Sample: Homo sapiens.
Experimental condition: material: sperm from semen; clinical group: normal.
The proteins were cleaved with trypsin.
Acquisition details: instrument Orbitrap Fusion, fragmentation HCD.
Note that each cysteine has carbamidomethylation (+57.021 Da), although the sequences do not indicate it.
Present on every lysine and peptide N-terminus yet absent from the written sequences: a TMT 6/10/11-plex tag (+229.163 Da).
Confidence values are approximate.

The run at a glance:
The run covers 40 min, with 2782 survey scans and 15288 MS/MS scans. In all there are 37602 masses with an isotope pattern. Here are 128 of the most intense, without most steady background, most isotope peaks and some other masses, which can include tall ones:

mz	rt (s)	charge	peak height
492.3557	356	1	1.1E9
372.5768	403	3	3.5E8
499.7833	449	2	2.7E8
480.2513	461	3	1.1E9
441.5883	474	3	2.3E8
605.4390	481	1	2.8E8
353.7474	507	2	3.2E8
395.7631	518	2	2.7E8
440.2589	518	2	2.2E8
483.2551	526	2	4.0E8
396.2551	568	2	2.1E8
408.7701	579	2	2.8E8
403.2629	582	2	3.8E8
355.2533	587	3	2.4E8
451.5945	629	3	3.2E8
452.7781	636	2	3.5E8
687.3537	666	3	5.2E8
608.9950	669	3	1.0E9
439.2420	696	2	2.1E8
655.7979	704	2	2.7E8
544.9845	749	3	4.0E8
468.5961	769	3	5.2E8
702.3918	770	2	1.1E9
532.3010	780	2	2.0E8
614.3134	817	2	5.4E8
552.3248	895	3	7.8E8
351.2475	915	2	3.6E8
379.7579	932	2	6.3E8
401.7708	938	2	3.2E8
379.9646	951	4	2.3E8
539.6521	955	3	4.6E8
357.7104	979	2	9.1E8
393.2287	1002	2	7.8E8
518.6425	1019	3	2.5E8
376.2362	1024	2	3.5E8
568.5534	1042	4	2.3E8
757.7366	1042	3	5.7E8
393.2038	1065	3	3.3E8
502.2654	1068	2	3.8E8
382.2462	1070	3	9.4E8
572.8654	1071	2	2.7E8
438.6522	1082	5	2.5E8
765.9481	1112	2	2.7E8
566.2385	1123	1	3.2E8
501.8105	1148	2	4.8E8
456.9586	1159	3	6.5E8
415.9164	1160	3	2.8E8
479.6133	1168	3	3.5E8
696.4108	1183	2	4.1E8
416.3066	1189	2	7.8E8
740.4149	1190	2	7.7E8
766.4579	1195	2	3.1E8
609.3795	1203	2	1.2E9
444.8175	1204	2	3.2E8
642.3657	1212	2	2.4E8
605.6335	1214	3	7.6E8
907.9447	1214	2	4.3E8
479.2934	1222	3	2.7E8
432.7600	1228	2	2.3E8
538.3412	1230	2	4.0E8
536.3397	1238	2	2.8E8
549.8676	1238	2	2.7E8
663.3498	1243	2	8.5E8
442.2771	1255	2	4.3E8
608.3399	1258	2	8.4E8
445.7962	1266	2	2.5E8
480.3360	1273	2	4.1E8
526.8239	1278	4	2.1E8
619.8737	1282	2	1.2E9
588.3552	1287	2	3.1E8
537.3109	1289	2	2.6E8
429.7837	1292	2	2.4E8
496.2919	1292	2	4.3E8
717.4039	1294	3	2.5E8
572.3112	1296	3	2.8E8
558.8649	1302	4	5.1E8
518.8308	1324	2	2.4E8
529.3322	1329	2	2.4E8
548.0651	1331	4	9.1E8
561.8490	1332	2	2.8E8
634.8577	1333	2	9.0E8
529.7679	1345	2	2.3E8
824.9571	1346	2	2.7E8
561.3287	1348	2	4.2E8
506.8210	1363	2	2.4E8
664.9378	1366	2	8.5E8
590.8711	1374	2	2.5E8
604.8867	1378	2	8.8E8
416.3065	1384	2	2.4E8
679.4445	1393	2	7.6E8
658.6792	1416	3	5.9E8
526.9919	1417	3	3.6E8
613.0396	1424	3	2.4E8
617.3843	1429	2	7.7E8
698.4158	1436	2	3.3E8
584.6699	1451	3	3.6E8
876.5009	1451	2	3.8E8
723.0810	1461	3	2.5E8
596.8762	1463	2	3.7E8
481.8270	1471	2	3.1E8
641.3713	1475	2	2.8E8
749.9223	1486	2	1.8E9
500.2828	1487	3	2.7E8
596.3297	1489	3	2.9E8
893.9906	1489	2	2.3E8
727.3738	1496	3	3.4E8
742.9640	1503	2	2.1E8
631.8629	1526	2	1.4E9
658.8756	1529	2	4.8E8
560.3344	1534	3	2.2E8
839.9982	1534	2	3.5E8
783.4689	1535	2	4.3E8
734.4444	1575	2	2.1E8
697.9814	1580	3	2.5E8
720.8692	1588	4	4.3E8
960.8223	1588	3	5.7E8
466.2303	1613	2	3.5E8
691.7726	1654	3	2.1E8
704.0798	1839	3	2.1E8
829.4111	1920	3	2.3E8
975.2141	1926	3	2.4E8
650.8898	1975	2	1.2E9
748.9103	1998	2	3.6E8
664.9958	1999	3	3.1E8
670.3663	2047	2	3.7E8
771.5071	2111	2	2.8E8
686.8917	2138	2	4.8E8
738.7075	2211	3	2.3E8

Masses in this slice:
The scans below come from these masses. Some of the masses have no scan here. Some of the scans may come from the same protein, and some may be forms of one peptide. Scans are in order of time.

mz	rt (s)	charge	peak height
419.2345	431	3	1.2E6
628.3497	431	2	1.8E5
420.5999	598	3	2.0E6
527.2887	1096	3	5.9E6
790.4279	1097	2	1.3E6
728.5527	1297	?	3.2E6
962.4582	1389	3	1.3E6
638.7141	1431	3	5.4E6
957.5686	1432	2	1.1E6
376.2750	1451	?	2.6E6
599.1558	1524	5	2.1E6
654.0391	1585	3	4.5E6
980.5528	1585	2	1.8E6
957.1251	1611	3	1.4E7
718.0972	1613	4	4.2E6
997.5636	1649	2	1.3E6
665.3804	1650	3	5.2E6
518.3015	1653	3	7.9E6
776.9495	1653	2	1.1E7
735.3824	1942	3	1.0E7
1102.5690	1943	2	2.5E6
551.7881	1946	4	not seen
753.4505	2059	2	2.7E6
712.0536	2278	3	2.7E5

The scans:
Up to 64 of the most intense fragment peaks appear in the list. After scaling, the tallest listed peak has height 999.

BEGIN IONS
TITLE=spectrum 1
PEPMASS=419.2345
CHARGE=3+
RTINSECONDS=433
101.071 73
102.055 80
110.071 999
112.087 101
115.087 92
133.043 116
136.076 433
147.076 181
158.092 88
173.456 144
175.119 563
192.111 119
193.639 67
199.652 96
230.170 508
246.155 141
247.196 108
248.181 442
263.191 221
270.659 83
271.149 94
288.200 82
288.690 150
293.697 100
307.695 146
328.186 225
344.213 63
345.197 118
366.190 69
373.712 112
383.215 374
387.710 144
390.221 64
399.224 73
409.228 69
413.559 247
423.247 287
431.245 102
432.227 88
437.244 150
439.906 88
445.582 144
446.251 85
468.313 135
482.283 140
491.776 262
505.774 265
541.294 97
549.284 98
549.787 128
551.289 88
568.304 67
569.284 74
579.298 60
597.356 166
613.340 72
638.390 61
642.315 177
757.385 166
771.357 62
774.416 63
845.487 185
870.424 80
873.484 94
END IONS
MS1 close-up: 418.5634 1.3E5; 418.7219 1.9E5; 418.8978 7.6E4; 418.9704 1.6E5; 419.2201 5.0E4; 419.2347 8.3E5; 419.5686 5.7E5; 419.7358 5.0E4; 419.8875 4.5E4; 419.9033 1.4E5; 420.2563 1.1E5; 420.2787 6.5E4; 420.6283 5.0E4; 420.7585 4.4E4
Ranked matches:
1. RVECVHAR (high, 99%)
From: ADAMTS-like protein 1 (ADAMTSL1, Q8N6G6)
Fragment matches:
175.119 → y1 +R
246.155 → y2 +A
383.215 → y3 +H
192.111 → y3^2
482.283 → y4 +V
642.315 → y5 +C
771.357 → y6 +E
870.424 → y7 +V
193.639 → b1^2 +R
307.695 → b3^2 +VE
774.416 → b4 +C
387.710 → b4^2
873.484 → b5 +V
437.244 → b5^2
505.774 → b6^2 +H
541.294 → b7^2 +A
158.092 → y1-NH3
366.190 → y3-NH3
468.313 → b2-NH3
597.356 → b3-NH3
757.385 → b4-NH3
845.487 → a5
413.559 → precursor-NH3^3
102.055 → immonium E
110.071 → immonium H
112.087 → immonium R-NH3
133.043 → immonium C(cam)
230.170 → intact tag

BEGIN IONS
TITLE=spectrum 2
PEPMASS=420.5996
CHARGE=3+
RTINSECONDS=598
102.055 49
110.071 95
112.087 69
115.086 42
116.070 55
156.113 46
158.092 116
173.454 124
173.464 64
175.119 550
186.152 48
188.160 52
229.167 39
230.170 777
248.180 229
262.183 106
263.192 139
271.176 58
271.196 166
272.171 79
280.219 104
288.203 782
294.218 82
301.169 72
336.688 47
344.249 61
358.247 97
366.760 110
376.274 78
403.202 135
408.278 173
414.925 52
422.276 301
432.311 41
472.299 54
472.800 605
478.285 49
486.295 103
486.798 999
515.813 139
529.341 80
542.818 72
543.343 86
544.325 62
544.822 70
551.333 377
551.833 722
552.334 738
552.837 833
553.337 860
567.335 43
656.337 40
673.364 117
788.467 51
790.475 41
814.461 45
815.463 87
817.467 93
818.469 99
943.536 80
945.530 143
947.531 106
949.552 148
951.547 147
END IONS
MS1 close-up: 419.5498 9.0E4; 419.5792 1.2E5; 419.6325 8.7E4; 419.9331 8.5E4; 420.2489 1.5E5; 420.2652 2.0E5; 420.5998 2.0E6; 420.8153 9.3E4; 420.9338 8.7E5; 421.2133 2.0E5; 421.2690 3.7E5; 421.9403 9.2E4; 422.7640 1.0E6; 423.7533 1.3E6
Ranked matches:
1. KAGQELR (fairly high, 90%)
From: Protein limb expression 1 homolog (LIX1, Q8N485)
Fragment matches:
175.119 → y1 +R
288.203 → y2 +L
673.364 → y6
294.218 → b1^2 +K
358.247 → b3^2 +AG
422.276 → b4^2 +Q
486.798 → b5^2 +E
543.343 → b6^2 +L
158.092 → y1-NH3
271.176 → y2-NH3
656.337 → y6-NH3
478.285 → b5-NH3^2
414.925 → precursor-NH3^3
102.055 → immonium E
112.087 → immonium R-NH3
230.170 → intact tag

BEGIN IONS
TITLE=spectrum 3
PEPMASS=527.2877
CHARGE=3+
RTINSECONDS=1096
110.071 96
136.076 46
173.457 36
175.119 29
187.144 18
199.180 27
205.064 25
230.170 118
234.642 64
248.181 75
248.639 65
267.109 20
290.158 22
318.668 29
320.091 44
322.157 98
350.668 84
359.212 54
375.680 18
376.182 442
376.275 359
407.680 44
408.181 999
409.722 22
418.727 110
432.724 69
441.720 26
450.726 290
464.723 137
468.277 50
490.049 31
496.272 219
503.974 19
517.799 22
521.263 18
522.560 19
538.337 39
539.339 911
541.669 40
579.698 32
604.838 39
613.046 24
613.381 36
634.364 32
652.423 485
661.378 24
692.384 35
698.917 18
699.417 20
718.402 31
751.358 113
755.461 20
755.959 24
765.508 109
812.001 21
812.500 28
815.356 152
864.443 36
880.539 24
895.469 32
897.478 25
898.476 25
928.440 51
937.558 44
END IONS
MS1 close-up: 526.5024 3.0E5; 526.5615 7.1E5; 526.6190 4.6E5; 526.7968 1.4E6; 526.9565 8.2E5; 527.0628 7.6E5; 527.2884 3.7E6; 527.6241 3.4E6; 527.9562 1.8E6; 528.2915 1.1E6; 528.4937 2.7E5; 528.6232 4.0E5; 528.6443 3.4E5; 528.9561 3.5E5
Ranked matches:
1. EHM(+15.99)GDILYK (high, 99%)
From: V-type proton ATPase catalytic subunit A (ATP6V1A, P38606)
Fragment matches:
376.275 → y1 +K
539.339 → y2 +Y
652.423 → y3 +L
765.508 → y4 +I
880.539 → y5 +D
937.558 → y6 +G
359.212 → b1 +E
496.272 → b2 +H
248.639 → b2^2
322.157 → b3^2 +M(+15.99)
350.668 → b4^2 +G
815.356 → b5 +D
408.181 → b5^2
928.440 → b6 +I
464.723 → b6^2
521.263 → b7^2 +L
751.358 → b5-CH4SO
864.443 → b6-CH4SO
468.277 → a2
205.064 → internal M(+15.99)G
320.091 → internal M(+15.99)GD
110.071 → immonium H
136.076 → immonium Y
230.170 → intact tag

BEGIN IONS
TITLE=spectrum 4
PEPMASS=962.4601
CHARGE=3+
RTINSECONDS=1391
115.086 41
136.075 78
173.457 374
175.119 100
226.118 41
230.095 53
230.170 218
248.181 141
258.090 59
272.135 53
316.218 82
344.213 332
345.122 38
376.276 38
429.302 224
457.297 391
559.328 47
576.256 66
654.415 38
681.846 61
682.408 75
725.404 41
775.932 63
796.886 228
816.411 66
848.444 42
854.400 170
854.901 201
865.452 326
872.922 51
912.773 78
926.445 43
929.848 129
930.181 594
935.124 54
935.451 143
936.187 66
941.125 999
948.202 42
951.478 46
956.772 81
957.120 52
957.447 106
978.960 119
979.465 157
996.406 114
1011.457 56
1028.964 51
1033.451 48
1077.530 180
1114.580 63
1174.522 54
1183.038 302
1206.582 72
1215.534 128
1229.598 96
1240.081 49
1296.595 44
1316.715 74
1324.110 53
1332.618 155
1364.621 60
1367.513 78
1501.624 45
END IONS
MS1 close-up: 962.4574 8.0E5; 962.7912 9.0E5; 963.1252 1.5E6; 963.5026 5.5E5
Ranked matches:
1. NIPQM(+15.99)SFDDTEREPDQTFSLNR (high, 99%)
From: PITH domain-containing protein 1 (PITHD1, Q9GZP4)
Fragment matches:
175.119 → y1 +R
865.452 → y7
1077.530 → y9 +PD
1206.582 → y10 +E
681.846 → y11^2 +R
796.886 → y13^2 +TE
854.400 → y14^2 +D
1028.964 → y17^2 +SFD
344.213 → b1 +N
457.297 → b2 +I
682.408 → b4 +PQ
272.135 → y2-NH3
1114.580 → b8-CH4SO
1229.598 → b9-CH4SO
316.218 → a1
429.302 → a2
654.415 → a4
941.125 → precursor-CH4SO^3
230.170 → intact tag
854.901 → y14^2 13C

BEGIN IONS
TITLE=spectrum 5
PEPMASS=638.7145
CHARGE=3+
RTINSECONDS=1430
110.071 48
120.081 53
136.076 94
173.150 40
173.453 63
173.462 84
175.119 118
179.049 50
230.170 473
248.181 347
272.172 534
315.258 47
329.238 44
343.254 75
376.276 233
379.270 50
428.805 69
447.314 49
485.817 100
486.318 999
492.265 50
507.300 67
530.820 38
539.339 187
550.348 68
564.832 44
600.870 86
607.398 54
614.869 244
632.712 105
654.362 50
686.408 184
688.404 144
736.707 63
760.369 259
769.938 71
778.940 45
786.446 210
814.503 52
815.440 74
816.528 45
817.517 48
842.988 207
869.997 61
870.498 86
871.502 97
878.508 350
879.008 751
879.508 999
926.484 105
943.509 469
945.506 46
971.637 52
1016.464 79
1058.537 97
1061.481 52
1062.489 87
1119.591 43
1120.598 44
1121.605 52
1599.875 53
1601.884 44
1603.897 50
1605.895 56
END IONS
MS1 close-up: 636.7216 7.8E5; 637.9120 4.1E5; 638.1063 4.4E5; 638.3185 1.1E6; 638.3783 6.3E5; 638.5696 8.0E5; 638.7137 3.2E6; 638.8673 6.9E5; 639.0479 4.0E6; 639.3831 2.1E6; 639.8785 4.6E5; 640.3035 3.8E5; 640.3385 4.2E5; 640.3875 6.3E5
Ranked matches:
1. LGKVDQEFYK (high, 99%)
From: EF-hand domain-containing family member C2 (EFHC2, Q5JST6)
Fragment matches:
376.276 → y1 +K
539.339 → y2 +Y
686.408 → y3 +F
943.509 → y5 +QE
1058.537 → y6 +D
786.446 → y9^2 +GKV
343.254 → b1 +L
379.270 → b3^2 +GK
428.805 → b4^2 +V
971.637 → b5 +D
486.318 → b5^2
550.348 → b6^2 +Q
614.869 → b7^2 +E
688.404 → b8^2 +F
769.938 → b9^2 +Y
926.484 → y5-NH3
315.258 → a1
632.712 → precursor-H2O^3
120.081 → immonium F
136.076 → immonium Y
230.170 → intact tag

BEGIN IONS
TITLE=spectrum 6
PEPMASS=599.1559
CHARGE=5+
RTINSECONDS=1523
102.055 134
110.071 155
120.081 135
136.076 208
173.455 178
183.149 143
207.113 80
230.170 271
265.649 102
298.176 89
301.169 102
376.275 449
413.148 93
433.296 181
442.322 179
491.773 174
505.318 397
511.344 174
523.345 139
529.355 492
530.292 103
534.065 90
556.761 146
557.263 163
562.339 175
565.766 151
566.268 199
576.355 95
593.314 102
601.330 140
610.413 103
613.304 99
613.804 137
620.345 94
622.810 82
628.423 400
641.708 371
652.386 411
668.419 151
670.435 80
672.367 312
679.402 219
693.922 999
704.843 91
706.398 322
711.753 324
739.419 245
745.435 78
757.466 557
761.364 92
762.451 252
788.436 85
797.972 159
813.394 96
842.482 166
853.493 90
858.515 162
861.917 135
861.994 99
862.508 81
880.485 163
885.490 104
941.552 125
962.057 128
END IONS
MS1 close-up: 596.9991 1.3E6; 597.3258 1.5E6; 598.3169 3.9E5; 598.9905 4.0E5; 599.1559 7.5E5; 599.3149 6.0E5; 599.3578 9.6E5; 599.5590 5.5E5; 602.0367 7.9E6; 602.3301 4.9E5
Ranked matches:
1. VLSVETPLSIQAHPNKELAEK with an M+1 precursor (high, 99%)
From: Mannose-6-phosphate isomerase (MPI, P34949)
Fragment matches:
376.275 → y1 +K
505.318 → y2 +E
576.355 → y3 +A
693.922 → y8^2
762.451 → y9^2 +H
797.972 → y10^2 +A
861.994 → y11^2 +Q
962.057 → y13^2 +SI
641.708 → y13^3
679.402 → y14^3 +L
711.753 → y15^3 +P
745.435 → y16^3 +T
442.322 → b2 +VL
529.355 → b3 +S
628.423 → b4 +V
757.466 → b5 +E
858.515 → b6 +T
853.493 → y11-NH3^2
511.344 → b3-H2O
610.413 → b4-H2O
842.482 → b14-H2O^2
298.176 → internal PLS
102.055 → immonium E
110.071 → immonium H
230.170 → intact tag

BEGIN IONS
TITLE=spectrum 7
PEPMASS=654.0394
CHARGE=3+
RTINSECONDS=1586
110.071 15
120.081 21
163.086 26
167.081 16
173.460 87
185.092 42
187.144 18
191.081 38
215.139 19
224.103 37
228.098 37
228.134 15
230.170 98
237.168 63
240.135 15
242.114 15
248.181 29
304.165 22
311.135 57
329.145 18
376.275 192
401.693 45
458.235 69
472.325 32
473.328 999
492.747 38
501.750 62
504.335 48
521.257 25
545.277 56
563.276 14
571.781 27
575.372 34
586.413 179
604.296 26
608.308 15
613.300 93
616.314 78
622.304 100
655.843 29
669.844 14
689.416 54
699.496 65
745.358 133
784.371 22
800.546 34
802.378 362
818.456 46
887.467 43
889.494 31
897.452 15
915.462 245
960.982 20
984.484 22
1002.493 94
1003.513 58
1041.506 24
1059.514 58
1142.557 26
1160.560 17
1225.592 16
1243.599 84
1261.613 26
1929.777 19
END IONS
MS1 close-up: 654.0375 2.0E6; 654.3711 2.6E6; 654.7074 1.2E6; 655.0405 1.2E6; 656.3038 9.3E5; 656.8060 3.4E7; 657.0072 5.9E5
Ranked matches:
1. DAEAEGLSGTTLLPK (high, 99%)
From: Prenylated Rab acceptor protein 1 (RABAC1, Q9UI14)
Fragment matches:
376.275 → y1 +K
473.328 → y2 +P
237.168 → y2^2
586.413 → y3 +L
699.496 → y4 +L
800.546 → y5 +T
545.277 → b3 +DAE
616.314 → b4 +A
745.358 → b5 +E
802.378 → b6 +G
915.462 → b7 +L
1002.493 → b8 +S
1059.514 → b9 +G
1160.560 → b10 +T
1261.613 → b11 +T
784.371 → b6-H2O
897.452 → b7-H2O
984.484 → b8-H2O
1041.506 → b9-H2O
1142.557 → b10-H2O
1243.599 → b11-H2O
887.467 → a7
187.144 → internal TL-CO
215.139 → internal TL
230.170 → intact tag

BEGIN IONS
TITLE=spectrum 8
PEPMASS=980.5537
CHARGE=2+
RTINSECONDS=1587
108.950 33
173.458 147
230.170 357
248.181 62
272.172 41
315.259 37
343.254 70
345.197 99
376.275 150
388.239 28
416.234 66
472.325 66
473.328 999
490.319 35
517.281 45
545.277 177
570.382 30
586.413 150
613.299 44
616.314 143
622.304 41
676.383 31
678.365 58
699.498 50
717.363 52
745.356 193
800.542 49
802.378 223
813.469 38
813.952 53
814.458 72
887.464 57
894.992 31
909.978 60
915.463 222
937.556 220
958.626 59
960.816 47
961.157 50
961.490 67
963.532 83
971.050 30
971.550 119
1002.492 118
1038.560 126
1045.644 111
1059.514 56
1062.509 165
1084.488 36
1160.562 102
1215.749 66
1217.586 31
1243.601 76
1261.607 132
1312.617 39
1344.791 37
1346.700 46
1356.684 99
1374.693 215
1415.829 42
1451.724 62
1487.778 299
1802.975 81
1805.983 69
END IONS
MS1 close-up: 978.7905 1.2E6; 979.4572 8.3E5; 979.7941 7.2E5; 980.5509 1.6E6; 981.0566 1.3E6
The same neutral mass as scan 7, in a different charge state and at about the same time. The peaks in common include that scan's b9, b10, b11, y1, y2, y3, y4 and y5.
Ranked matches:
1. DAEAEGLSGTTLLPK (high, 99%)
From: Prenylated Rab acceptor protein 1 (RABAC1, Q9UI14)
Fragment matches:
376.275 → y1 +K
473.328 → y2 +P
586.413 → y3 +L
699.498 → y4 +L
800.542 → y5 +T
1045.644 → y8 +SGT
1215.749 → y10 +GL
1344.791 → y11 +E
1415.829 → y12 +A
345.197 → b1 +D
416.234 → b2 +A
545.277 → b3 +E
616.314 → b4 +A
745.356 → b5 +E
802.378 → b6 +G
915.463 → b7 +L
1002.492 → b8 +S
1059.514 → b9 +G
1160.562 → b10 +T
1261.607 → b11 +T
1374.693 → b12 +L
1487.778 → b13 +L
1243.601 → b11-H2O
1356.684 → b12-H2O
388.239 → a2
517.281 → a3
717.363 → a5
887.464 → a7
1346.700 → a12
971.550 → precursor-H2O^2
230.170 → intact tag

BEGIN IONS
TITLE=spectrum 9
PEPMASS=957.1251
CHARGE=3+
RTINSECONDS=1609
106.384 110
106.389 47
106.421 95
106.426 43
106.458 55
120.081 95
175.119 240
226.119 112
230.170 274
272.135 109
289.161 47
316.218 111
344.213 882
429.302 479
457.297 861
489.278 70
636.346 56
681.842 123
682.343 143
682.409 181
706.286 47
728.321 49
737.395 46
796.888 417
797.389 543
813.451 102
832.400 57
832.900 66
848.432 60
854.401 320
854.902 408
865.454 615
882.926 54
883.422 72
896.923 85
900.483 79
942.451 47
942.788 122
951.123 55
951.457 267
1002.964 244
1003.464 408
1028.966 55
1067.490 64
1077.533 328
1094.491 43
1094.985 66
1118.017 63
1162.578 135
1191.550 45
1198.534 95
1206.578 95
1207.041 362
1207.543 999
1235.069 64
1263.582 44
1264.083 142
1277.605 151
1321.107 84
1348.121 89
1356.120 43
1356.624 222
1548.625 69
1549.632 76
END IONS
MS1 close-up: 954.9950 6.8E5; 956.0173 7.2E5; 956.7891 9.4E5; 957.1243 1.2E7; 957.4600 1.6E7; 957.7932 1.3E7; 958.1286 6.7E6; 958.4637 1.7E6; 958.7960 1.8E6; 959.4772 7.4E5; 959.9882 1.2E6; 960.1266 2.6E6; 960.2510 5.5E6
Compared with scan 4, this peptide measures about 16.01 Da lighter. Recurring here: that scan's y1, y7, y9, y10, y11^2, y13^2, y14^2 and y17^2.
Ranked matches:
1. NIPQMSFDDTEREPDQTFSLNR (high, 99%)
From: PITH domain-containing protein 1 (PITHD1, Q9GZP4)
Fragment matches:
175.119 → y1 +R
289.161 → y2 +N
489.278 → y4 +SL
636.346 → y5 +F
737.395 → y6 +T
865.454 → y7 +Q
1077.533 → y9 +PD
1206.578 → y10 +E
681.842 → y11^2 +R
796.888 → y13^2 +TE
854.401 → y14^2 +D
1028.966 → y17^2 +SFD
1094.491 → y18^2 +M
1207.041 → y20^2 +PQ
1263.582 → y21^2 +I
344.213 → b1 +N
457.297 → b2 +I
682.409 → b4 +PQ
813.451 → b5 +M
900.483 → b6 +S
1162.578 → b8 +FD
1277.605 → b9 +D
832.400 → b12^2 +TER
896.923 → b13^2 +E
1002.964 → b15^2 +PD
1348.121 → b21^2
272.135 → y2-NH3
848.432 → y7-NH3
1198.534 → y20-NH3^2
316.218 → a1
429.302 → a2
951.123 → precursor-H2O^3
951.457 → precursor-NH3^3
226.119 → internal PQ
706.286 → internal PQMSFD
120.081 → immonium F
230.170 → intact tag
682.343 → y11^2 13C
797.389 → y13^2 13C
832.900 → b12^2 13C
854.902 → y14^2 13C
1003.464 → b15^2 13C
1094.985 → y18^2 13C
1207.543 → y20^2 13C

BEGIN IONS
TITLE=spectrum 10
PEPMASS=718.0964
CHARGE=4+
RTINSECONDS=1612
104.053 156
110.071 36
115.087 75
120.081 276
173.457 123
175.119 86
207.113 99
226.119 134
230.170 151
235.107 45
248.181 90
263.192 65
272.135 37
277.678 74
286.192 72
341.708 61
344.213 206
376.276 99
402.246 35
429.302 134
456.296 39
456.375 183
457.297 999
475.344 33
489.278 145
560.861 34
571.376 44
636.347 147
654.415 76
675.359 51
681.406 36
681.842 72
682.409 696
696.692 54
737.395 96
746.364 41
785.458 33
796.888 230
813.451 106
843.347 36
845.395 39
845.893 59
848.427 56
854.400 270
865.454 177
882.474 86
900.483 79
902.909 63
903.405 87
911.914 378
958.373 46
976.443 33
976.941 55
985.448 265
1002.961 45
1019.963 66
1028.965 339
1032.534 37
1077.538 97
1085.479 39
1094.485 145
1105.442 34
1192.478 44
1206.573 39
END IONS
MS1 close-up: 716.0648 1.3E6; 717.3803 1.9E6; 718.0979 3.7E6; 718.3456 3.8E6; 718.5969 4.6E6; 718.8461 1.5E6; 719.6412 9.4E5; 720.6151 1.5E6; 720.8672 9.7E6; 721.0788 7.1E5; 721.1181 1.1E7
Same neutral mass as scan 9, at another charge and at about the same time. The peaks in common include scan 9's y7, y9, y10, y11^2, y13^2, y14^2, y17^2 and y18^2.
Ranked matches:
1. NIPQMSFDDTEREPDQTFSLNR (high, 99%)
From: PITH domain-containing protein 1 (PITHD1, Q9GZP4)
Fragment matches:
175.119 → y1 +R
402.246 → y3 +LN
489.278 → y4 +S
636.347 → y5 +F
737.395 → y6 +T
865.454 → y7 +Q
1077.538 → y9 +PD
1206.573 → y10 +E
681.842 → y11^2 +R
746.364 → y12^2 +E
796.888 → y13^2 +T
854.400 → y14^2 +D
911.914 → y15^2 +D
985.448 → y16^2 +F
1028.965 → y17^2 +S
1094.485 → y18^2 +M
344.213 → b1 +N
457.297 → b2 +I
682.409 → b4 +PQ
813.451 → b5 +M
900.483 → b6 +S
1002.961 → b15^2
272.135 → y2-NH3
848.427 → y7-NH3
845.395 → y14-H2O^2
845.893 → y14-NH3^2
902.909 → y15-H2O^2
903.405 → y15-NH3^2
976.443 → y16-H2O^2
976.941 → y16-NH3^2
1019.963 → y17-H2O^2
1085.479 → y18-H2O^2
882.474 → b6-H2O
429.302 → a2
654.415 → a4
785.458 → a5
207.113 → internal SF-CO
226.119 → internal PQ
235.107 → internal SF
104.053 → immonium M
120.081 → immonium F
230.170 → intact tag

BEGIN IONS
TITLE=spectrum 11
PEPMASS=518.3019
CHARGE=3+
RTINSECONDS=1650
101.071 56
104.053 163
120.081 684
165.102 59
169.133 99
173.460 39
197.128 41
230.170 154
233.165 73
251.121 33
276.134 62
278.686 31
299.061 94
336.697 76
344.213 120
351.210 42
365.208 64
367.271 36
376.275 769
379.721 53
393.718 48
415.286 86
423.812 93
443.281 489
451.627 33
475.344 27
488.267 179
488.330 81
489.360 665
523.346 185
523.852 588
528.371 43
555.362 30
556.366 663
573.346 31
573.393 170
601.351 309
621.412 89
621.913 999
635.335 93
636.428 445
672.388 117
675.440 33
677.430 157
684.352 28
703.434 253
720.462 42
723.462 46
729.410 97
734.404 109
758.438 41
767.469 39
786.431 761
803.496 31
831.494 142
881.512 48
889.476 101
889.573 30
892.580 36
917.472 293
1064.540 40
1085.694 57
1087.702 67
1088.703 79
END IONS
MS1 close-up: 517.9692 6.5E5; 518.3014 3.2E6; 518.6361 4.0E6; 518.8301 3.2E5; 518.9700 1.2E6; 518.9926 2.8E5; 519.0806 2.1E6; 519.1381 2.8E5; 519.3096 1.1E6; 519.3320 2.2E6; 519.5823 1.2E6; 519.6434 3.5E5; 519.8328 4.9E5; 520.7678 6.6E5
Ranked matches:
1. NSGIAGGMFLK (high, 99%)
From: EF-hand domain-containing family member C2 (EFHC2, Q5JST6)
Fragment matches:
376.275 → y1 +K
489.360 → y2 +L
636.428 → y3 +F
767.469 → y4 +M
881.512 → y6 +GG
344.213 → b1 +N
488.267 → b3 +SG
601.351 → b4 +I
672.388 → b5 +A
729.410 → b6 +G
786.431 → b7 +G
917.472 → b8 +M
1064.540 → b9 +F
758.438 → a7
889.476 → a8
104.053 → immonium M
120.081 → immonium F
230.170 → intact tag

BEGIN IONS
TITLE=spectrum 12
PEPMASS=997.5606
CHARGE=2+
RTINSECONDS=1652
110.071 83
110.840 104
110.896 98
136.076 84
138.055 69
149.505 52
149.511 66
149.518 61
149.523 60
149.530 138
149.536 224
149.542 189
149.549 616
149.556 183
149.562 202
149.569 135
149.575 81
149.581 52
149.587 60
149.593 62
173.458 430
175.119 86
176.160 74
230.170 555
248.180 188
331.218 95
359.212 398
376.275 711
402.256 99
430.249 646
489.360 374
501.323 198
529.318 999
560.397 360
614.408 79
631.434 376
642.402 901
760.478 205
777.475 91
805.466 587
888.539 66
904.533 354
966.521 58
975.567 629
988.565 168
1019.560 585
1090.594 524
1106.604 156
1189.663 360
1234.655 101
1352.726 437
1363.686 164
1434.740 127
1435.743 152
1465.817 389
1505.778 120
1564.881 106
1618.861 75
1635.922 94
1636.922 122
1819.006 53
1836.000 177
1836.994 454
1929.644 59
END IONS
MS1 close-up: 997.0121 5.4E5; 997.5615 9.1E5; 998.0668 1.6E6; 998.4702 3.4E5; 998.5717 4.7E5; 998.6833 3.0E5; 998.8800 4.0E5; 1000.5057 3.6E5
Ranked matches:
1. EAVLYVDSQEAALK (high, 99%)
From: Ketimine reductase mu-crystallin (CRYM, Q14894)
Fragment matches:
376.275 → y1 +K
489.360 → y2 +L
560.397 → y3 +A
631.434 → y4 +A
760.478 → y5 +E
888.539 → y6 +Q
975.567 → y7 +S
1090.594 → y8 +D
1189.663 → y9 +V
1352.726 → y10 +Y
1465.817 → y11 +L
1564.881 → y12 +V
1635.922 → y13 +A
359.212 → b1 +E
430.249 → b2 +A
529.318 → b3 +V
642.402 → b4 +L
805.466 → b5 +Y
904.533 → b6 +V
1019.560 → b7 +D
1106.604 → b8 +S
1234.655 → b9 +Q
1363.686 → b10 +E
1434.740 → b11 +A
1505.778 → b12 +A
1618.861 → b13 +L
614.408 → y4-NH3
331.218 → a1
402.256 → a2
501.323 → a3
777.475 → a5
988.565 → precursor-H2O^2
136.076 → immonium Y
230.170 → intact tag
1435.743 → b11 13C
1636.922 → y13 13C

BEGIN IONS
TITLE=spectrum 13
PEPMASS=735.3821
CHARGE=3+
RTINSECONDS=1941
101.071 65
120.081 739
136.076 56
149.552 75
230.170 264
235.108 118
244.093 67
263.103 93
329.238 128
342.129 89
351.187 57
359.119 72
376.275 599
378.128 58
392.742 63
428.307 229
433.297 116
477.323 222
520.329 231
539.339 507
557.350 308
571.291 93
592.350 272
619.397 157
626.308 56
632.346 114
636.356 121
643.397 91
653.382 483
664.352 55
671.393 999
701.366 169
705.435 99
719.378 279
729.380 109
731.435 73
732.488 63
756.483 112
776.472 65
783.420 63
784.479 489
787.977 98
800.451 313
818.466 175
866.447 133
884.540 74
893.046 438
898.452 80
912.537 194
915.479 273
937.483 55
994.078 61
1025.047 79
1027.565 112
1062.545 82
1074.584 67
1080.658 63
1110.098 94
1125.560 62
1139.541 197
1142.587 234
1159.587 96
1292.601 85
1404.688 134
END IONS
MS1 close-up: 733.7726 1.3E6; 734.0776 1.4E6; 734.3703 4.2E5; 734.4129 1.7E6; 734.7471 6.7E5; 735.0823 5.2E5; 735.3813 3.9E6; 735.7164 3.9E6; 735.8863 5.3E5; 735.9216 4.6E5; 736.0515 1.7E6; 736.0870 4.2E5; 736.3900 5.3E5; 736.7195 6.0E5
Ranked matches:
1. VVENLQDDFDFNYK (high, 99%)
From: Signal transducer and activator of transcription 3 (STAT3, P40763)
Fragment matches:
376.275 → y1 +K
539.339 → y2 +Y
653.382 → y3 +N
800.451 → y4 +F
915.479 → y5 +D
1062.545 → y6 +F
1292.601 → y8 +DD
329.238 → b1 +V
428.307 → b2 +V
557.350 → b3 +E
671.393 → b4 +N
784.479 → b5 +L
912.537 → b6 +Q
1027.565 → b7 +D
1142.587 → b8 +D
1404.688 → b10 +FD
636.356 → y3-NH3
783.420 → y4-NH3
898.452 → y5-NH3
1125.560 → b8-NH3
643.397 → a4
756.483 → a5
884.540 → a6
729.380 → precursor-H2O^3
235.108 → internal DF-CO
244.093 → internal EN
263.103 → internal DF
359.119 → internal QDD
378.128 → internal DDF
101.071 → immonium Q
120.081 → immonium F
136.076 → immonium Y
230.170 → intact tag

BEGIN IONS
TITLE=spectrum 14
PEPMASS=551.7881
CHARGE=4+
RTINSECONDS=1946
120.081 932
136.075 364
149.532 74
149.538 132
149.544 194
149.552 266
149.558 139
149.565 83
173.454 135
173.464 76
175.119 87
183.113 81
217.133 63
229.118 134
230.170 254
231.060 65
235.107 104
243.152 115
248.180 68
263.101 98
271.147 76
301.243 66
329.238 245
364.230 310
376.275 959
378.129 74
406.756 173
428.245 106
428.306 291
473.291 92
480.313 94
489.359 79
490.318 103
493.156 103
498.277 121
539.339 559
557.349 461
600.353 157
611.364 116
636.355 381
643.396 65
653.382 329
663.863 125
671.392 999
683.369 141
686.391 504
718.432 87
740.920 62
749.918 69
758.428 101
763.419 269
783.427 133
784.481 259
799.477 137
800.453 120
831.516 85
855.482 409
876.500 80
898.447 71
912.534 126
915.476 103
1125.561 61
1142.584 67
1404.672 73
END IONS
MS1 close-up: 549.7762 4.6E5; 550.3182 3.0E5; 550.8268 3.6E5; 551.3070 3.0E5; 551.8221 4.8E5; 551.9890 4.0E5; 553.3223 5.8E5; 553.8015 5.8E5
The same neutral mass as scan 13, in a different charge state and at about the same time. Recurring here: scan 13's b6, b8, b10, y1, y2, y3, y4 and y5.
Ranked matches:
1. VVENLQDDFDFNYK (high, 99%)
From: Signal transducer and activator of transcription 3 (STAT3, P40763)
Fragment matches:
376.275 → y1 +K
539.339 → y2 +Y
653.382 → y3 +N
800.453 → y4 +F
915.476 → y5 +D
329.238 → b1 +V
428.306 → b2 +V
557.349 → b3 +E
671.392 → b4 +N
784.481 → b5 +L
912.534 → b6 +Q
1142.584 → b8 +DD
1404.672 → b10 +FD
636.355 → y3-NH3
783.427 → y4-NH3
898.447 → y5-NH3
1125.561 → b8-NH3
301.243 → a1
643.396 → a4
229.118 → internal VE
231.060 → internal DD
235.107 → internal DF-CO
263.101 → internal DF
378.129 → internal DDF
493.156 → internal DDFD
120.081 → immonium F
136.075 → immonium Y
230.170 → intact tag

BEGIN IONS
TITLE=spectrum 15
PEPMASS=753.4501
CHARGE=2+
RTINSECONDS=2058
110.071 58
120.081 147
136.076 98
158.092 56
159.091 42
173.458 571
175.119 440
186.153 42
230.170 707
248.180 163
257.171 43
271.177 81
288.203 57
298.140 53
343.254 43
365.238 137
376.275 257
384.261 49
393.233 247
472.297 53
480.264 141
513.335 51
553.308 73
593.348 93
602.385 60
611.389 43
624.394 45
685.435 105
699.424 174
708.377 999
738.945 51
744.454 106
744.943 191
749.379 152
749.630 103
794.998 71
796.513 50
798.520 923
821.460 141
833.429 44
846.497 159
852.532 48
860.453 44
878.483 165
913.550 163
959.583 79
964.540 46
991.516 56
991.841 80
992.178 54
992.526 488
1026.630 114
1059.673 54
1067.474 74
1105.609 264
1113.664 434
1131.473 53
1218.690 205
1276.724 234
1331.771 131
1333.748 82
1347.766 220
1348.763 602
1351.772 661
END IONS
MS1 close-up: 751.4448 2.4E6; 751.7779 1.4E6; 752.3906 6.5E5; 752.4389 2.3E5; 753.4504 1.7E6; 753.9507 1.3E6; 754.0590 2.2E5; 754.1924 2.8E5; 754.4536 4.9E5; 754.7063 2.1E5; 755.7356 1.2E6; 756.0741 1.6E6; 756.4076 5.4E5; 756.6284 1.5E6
Ranked matches:
1. YSLDIGNLLLR (high, 99%)
From: Phospholipid-transporting ATPase IK (ATP8B3, O60423)
Fragment matches:
175.119 → y1 +R
288.203 → y2 +L
685.435 → y6
798.520 → y7 +I
913.550 → y8 +D
1026.630 → y9 +L
1113.664 → y10 +S
393.233 → b1 +Y
480.264 → b2 +S
593.348 → b3 +L
708.377 → b4 +D
821.460 → b5 +I
878.483 → b6 +G
992.526 → b7 +N
1105.609 → b8 +L
1218.690 → b9 +L
1331.771 → b10 +L
158.092 → y1-NH3
271.177 → y2-NH3
384.261 → y3-NH3
611.389 → y5-NH3
365.238 → a1
136.076 → immonium Y
230.170 → intact tag

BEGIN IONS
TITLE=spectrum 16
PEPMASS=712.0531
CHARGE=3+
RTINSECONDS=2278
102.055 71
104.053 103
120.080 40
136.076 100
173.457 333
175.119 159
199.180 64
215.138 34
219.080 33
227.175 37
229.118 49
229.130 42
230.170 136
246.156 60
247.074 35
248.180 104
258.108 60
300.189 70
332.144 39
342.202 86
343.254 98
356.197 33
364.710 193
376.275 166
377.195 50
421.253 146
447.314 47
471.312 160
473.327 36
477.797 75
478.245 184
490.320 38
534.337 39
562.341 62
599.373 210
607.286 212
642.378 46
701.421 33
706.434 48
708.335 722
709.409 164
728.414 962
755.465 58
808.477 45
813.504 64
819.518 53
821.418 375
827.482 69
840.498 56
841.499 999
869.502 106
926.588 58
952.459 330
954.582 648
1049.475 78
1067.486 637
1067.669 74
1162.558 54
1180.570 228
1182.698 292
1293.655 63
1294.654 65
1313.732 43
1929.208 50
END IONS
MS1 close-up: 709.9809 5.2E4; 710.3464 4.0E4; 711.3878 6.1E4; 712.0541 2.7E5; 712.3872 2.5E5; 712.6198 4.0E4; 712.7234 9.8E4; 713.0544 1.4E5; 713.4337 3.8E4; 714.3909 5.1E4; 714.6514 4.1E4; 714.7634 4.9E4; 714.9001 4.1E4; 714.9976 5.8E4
Ranked matches:
1. LQQELLIDMLTETMAR (high, 99%)
From: Sperm annulus positionning complex subunit Chibby3 (CBY3, A6NI87)
Fragment matches:
175.119 → y1 +R
246.156 → y2 +A
377.195 → y3 +M
478.245 → y4 +T
607.286 → y5 +E
708.335 → y6 +T
821.418 → y7 +L
952.459 → y8 +M
1067.486 → y9 +D
1180.570 → y10 +I
1293.655 → y11 +L
343.254 → b1 +L
471.312 → b2 +Q
599.373 → b3 +Q
728.414 → b4 +E
841.499 → b5 +L
954.582 → b6 +L
1067.669 → b7 +I
1182.698 → b8 +D
1313.732 → b9 +M
229.130 → y2-NH3
1049.475 → y9-H2O
1162.558 → y10-H2O
813.504 → a5
926.588 → a6
199.180 → internal LL-CO
215.138 → internal LT
219.080 → internal DM-CO
227.175 → internal LL
229.118 → internal ID
247.074 → internal DM
258.108 → internal QE
332.144 → internal TET
342.202 → internal LID
102.055 → immonium E
104.053 → immonium M
230.170 → intact tag
1294.654 → y11 13C

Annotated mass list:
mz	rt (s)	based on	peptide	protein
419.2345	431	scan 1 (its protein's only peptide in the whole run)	RVECVHAR	ADAMTSL1 (rests on one peptide)
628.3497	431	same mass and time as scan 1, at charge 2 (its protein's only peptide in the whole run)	RVECVHAR	ADAMTSL1 (rests on one peptide)
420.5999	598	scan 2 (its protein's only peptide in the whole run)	KAGQELR	LIX1 (rests on one peptide)
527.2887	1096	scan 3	EHM(+15.99)GDILYK	ATP6V1A
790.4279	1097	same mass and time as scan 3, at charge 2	EHM(+15.99)GDILYK	ATP6V1A
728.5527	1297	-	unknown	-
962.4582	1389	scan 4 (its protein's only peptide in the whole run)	NIPQM(+15.99)SFDDTEREPDQTFSLNR	PITHD1 (rests on one peptide)
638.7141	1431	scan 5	LGKVDQEFYK	EFHC2
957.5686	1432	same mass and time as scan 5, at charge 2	LGKVDQEFYK	EFHC2
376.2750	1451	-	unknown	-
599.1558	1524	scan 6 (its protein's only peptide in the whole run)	VLSVETPLSIQAHPNKELAEK with an M+1 precursor	MPI (rests on one peptide)
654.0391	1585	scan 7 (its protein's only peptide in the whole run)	DAEAEGLSGTTLLPK	RABAC1 (rests on one peptide)
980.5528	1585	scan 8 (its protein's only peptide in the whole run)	DAEAEGLSGTTLLPK	RABAC1 (rests on one peptide)
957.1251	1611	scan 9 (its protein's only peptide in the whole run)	NIPQMSFDDTEREPDQTFSLNR	PITHD1 (rests on one peptide)
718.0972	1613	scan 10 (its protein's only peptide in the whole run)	NIPQMSFDDTEREPDQTFSLNR	PITHD1 (rests on one peptide)
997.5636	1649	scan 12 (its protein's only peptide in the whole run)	EAVLYVDSQEAALK	CRYM (rests on one peptide)
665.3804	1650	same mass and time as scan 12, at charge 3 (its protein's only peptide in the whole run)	EAVLYVDSQEAALK	CRYM (rests on one peptide)
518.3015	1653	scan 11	NSGIAGGMFLK	EFHC2
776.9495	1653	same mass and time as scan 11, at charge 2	NSGIAGGMFLK	EFHC2
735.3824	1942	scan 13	VVENLQDDFDFNYK	STAT3
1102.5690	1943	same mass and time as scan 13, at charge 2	VVENLQDDFDFNYK	STAT3
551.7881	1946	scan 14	VVENLQDDFDFNYK	STAT3
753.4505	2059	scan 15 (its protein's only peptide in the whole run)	YSLDIGNLLLR	ATP8B3 (rests on one peptide)
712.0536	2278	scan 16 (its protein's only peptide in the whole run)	LQQELLIDMLTETMAR	CBY3 (rests on one peptide)

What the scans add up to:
- Scans 5 and 11: 2 peptides of EF-hand domain-containing family member C2 (EFHC2, Q5JST6). These scans cover residues 325-334 and 473-483 of its 749 residues.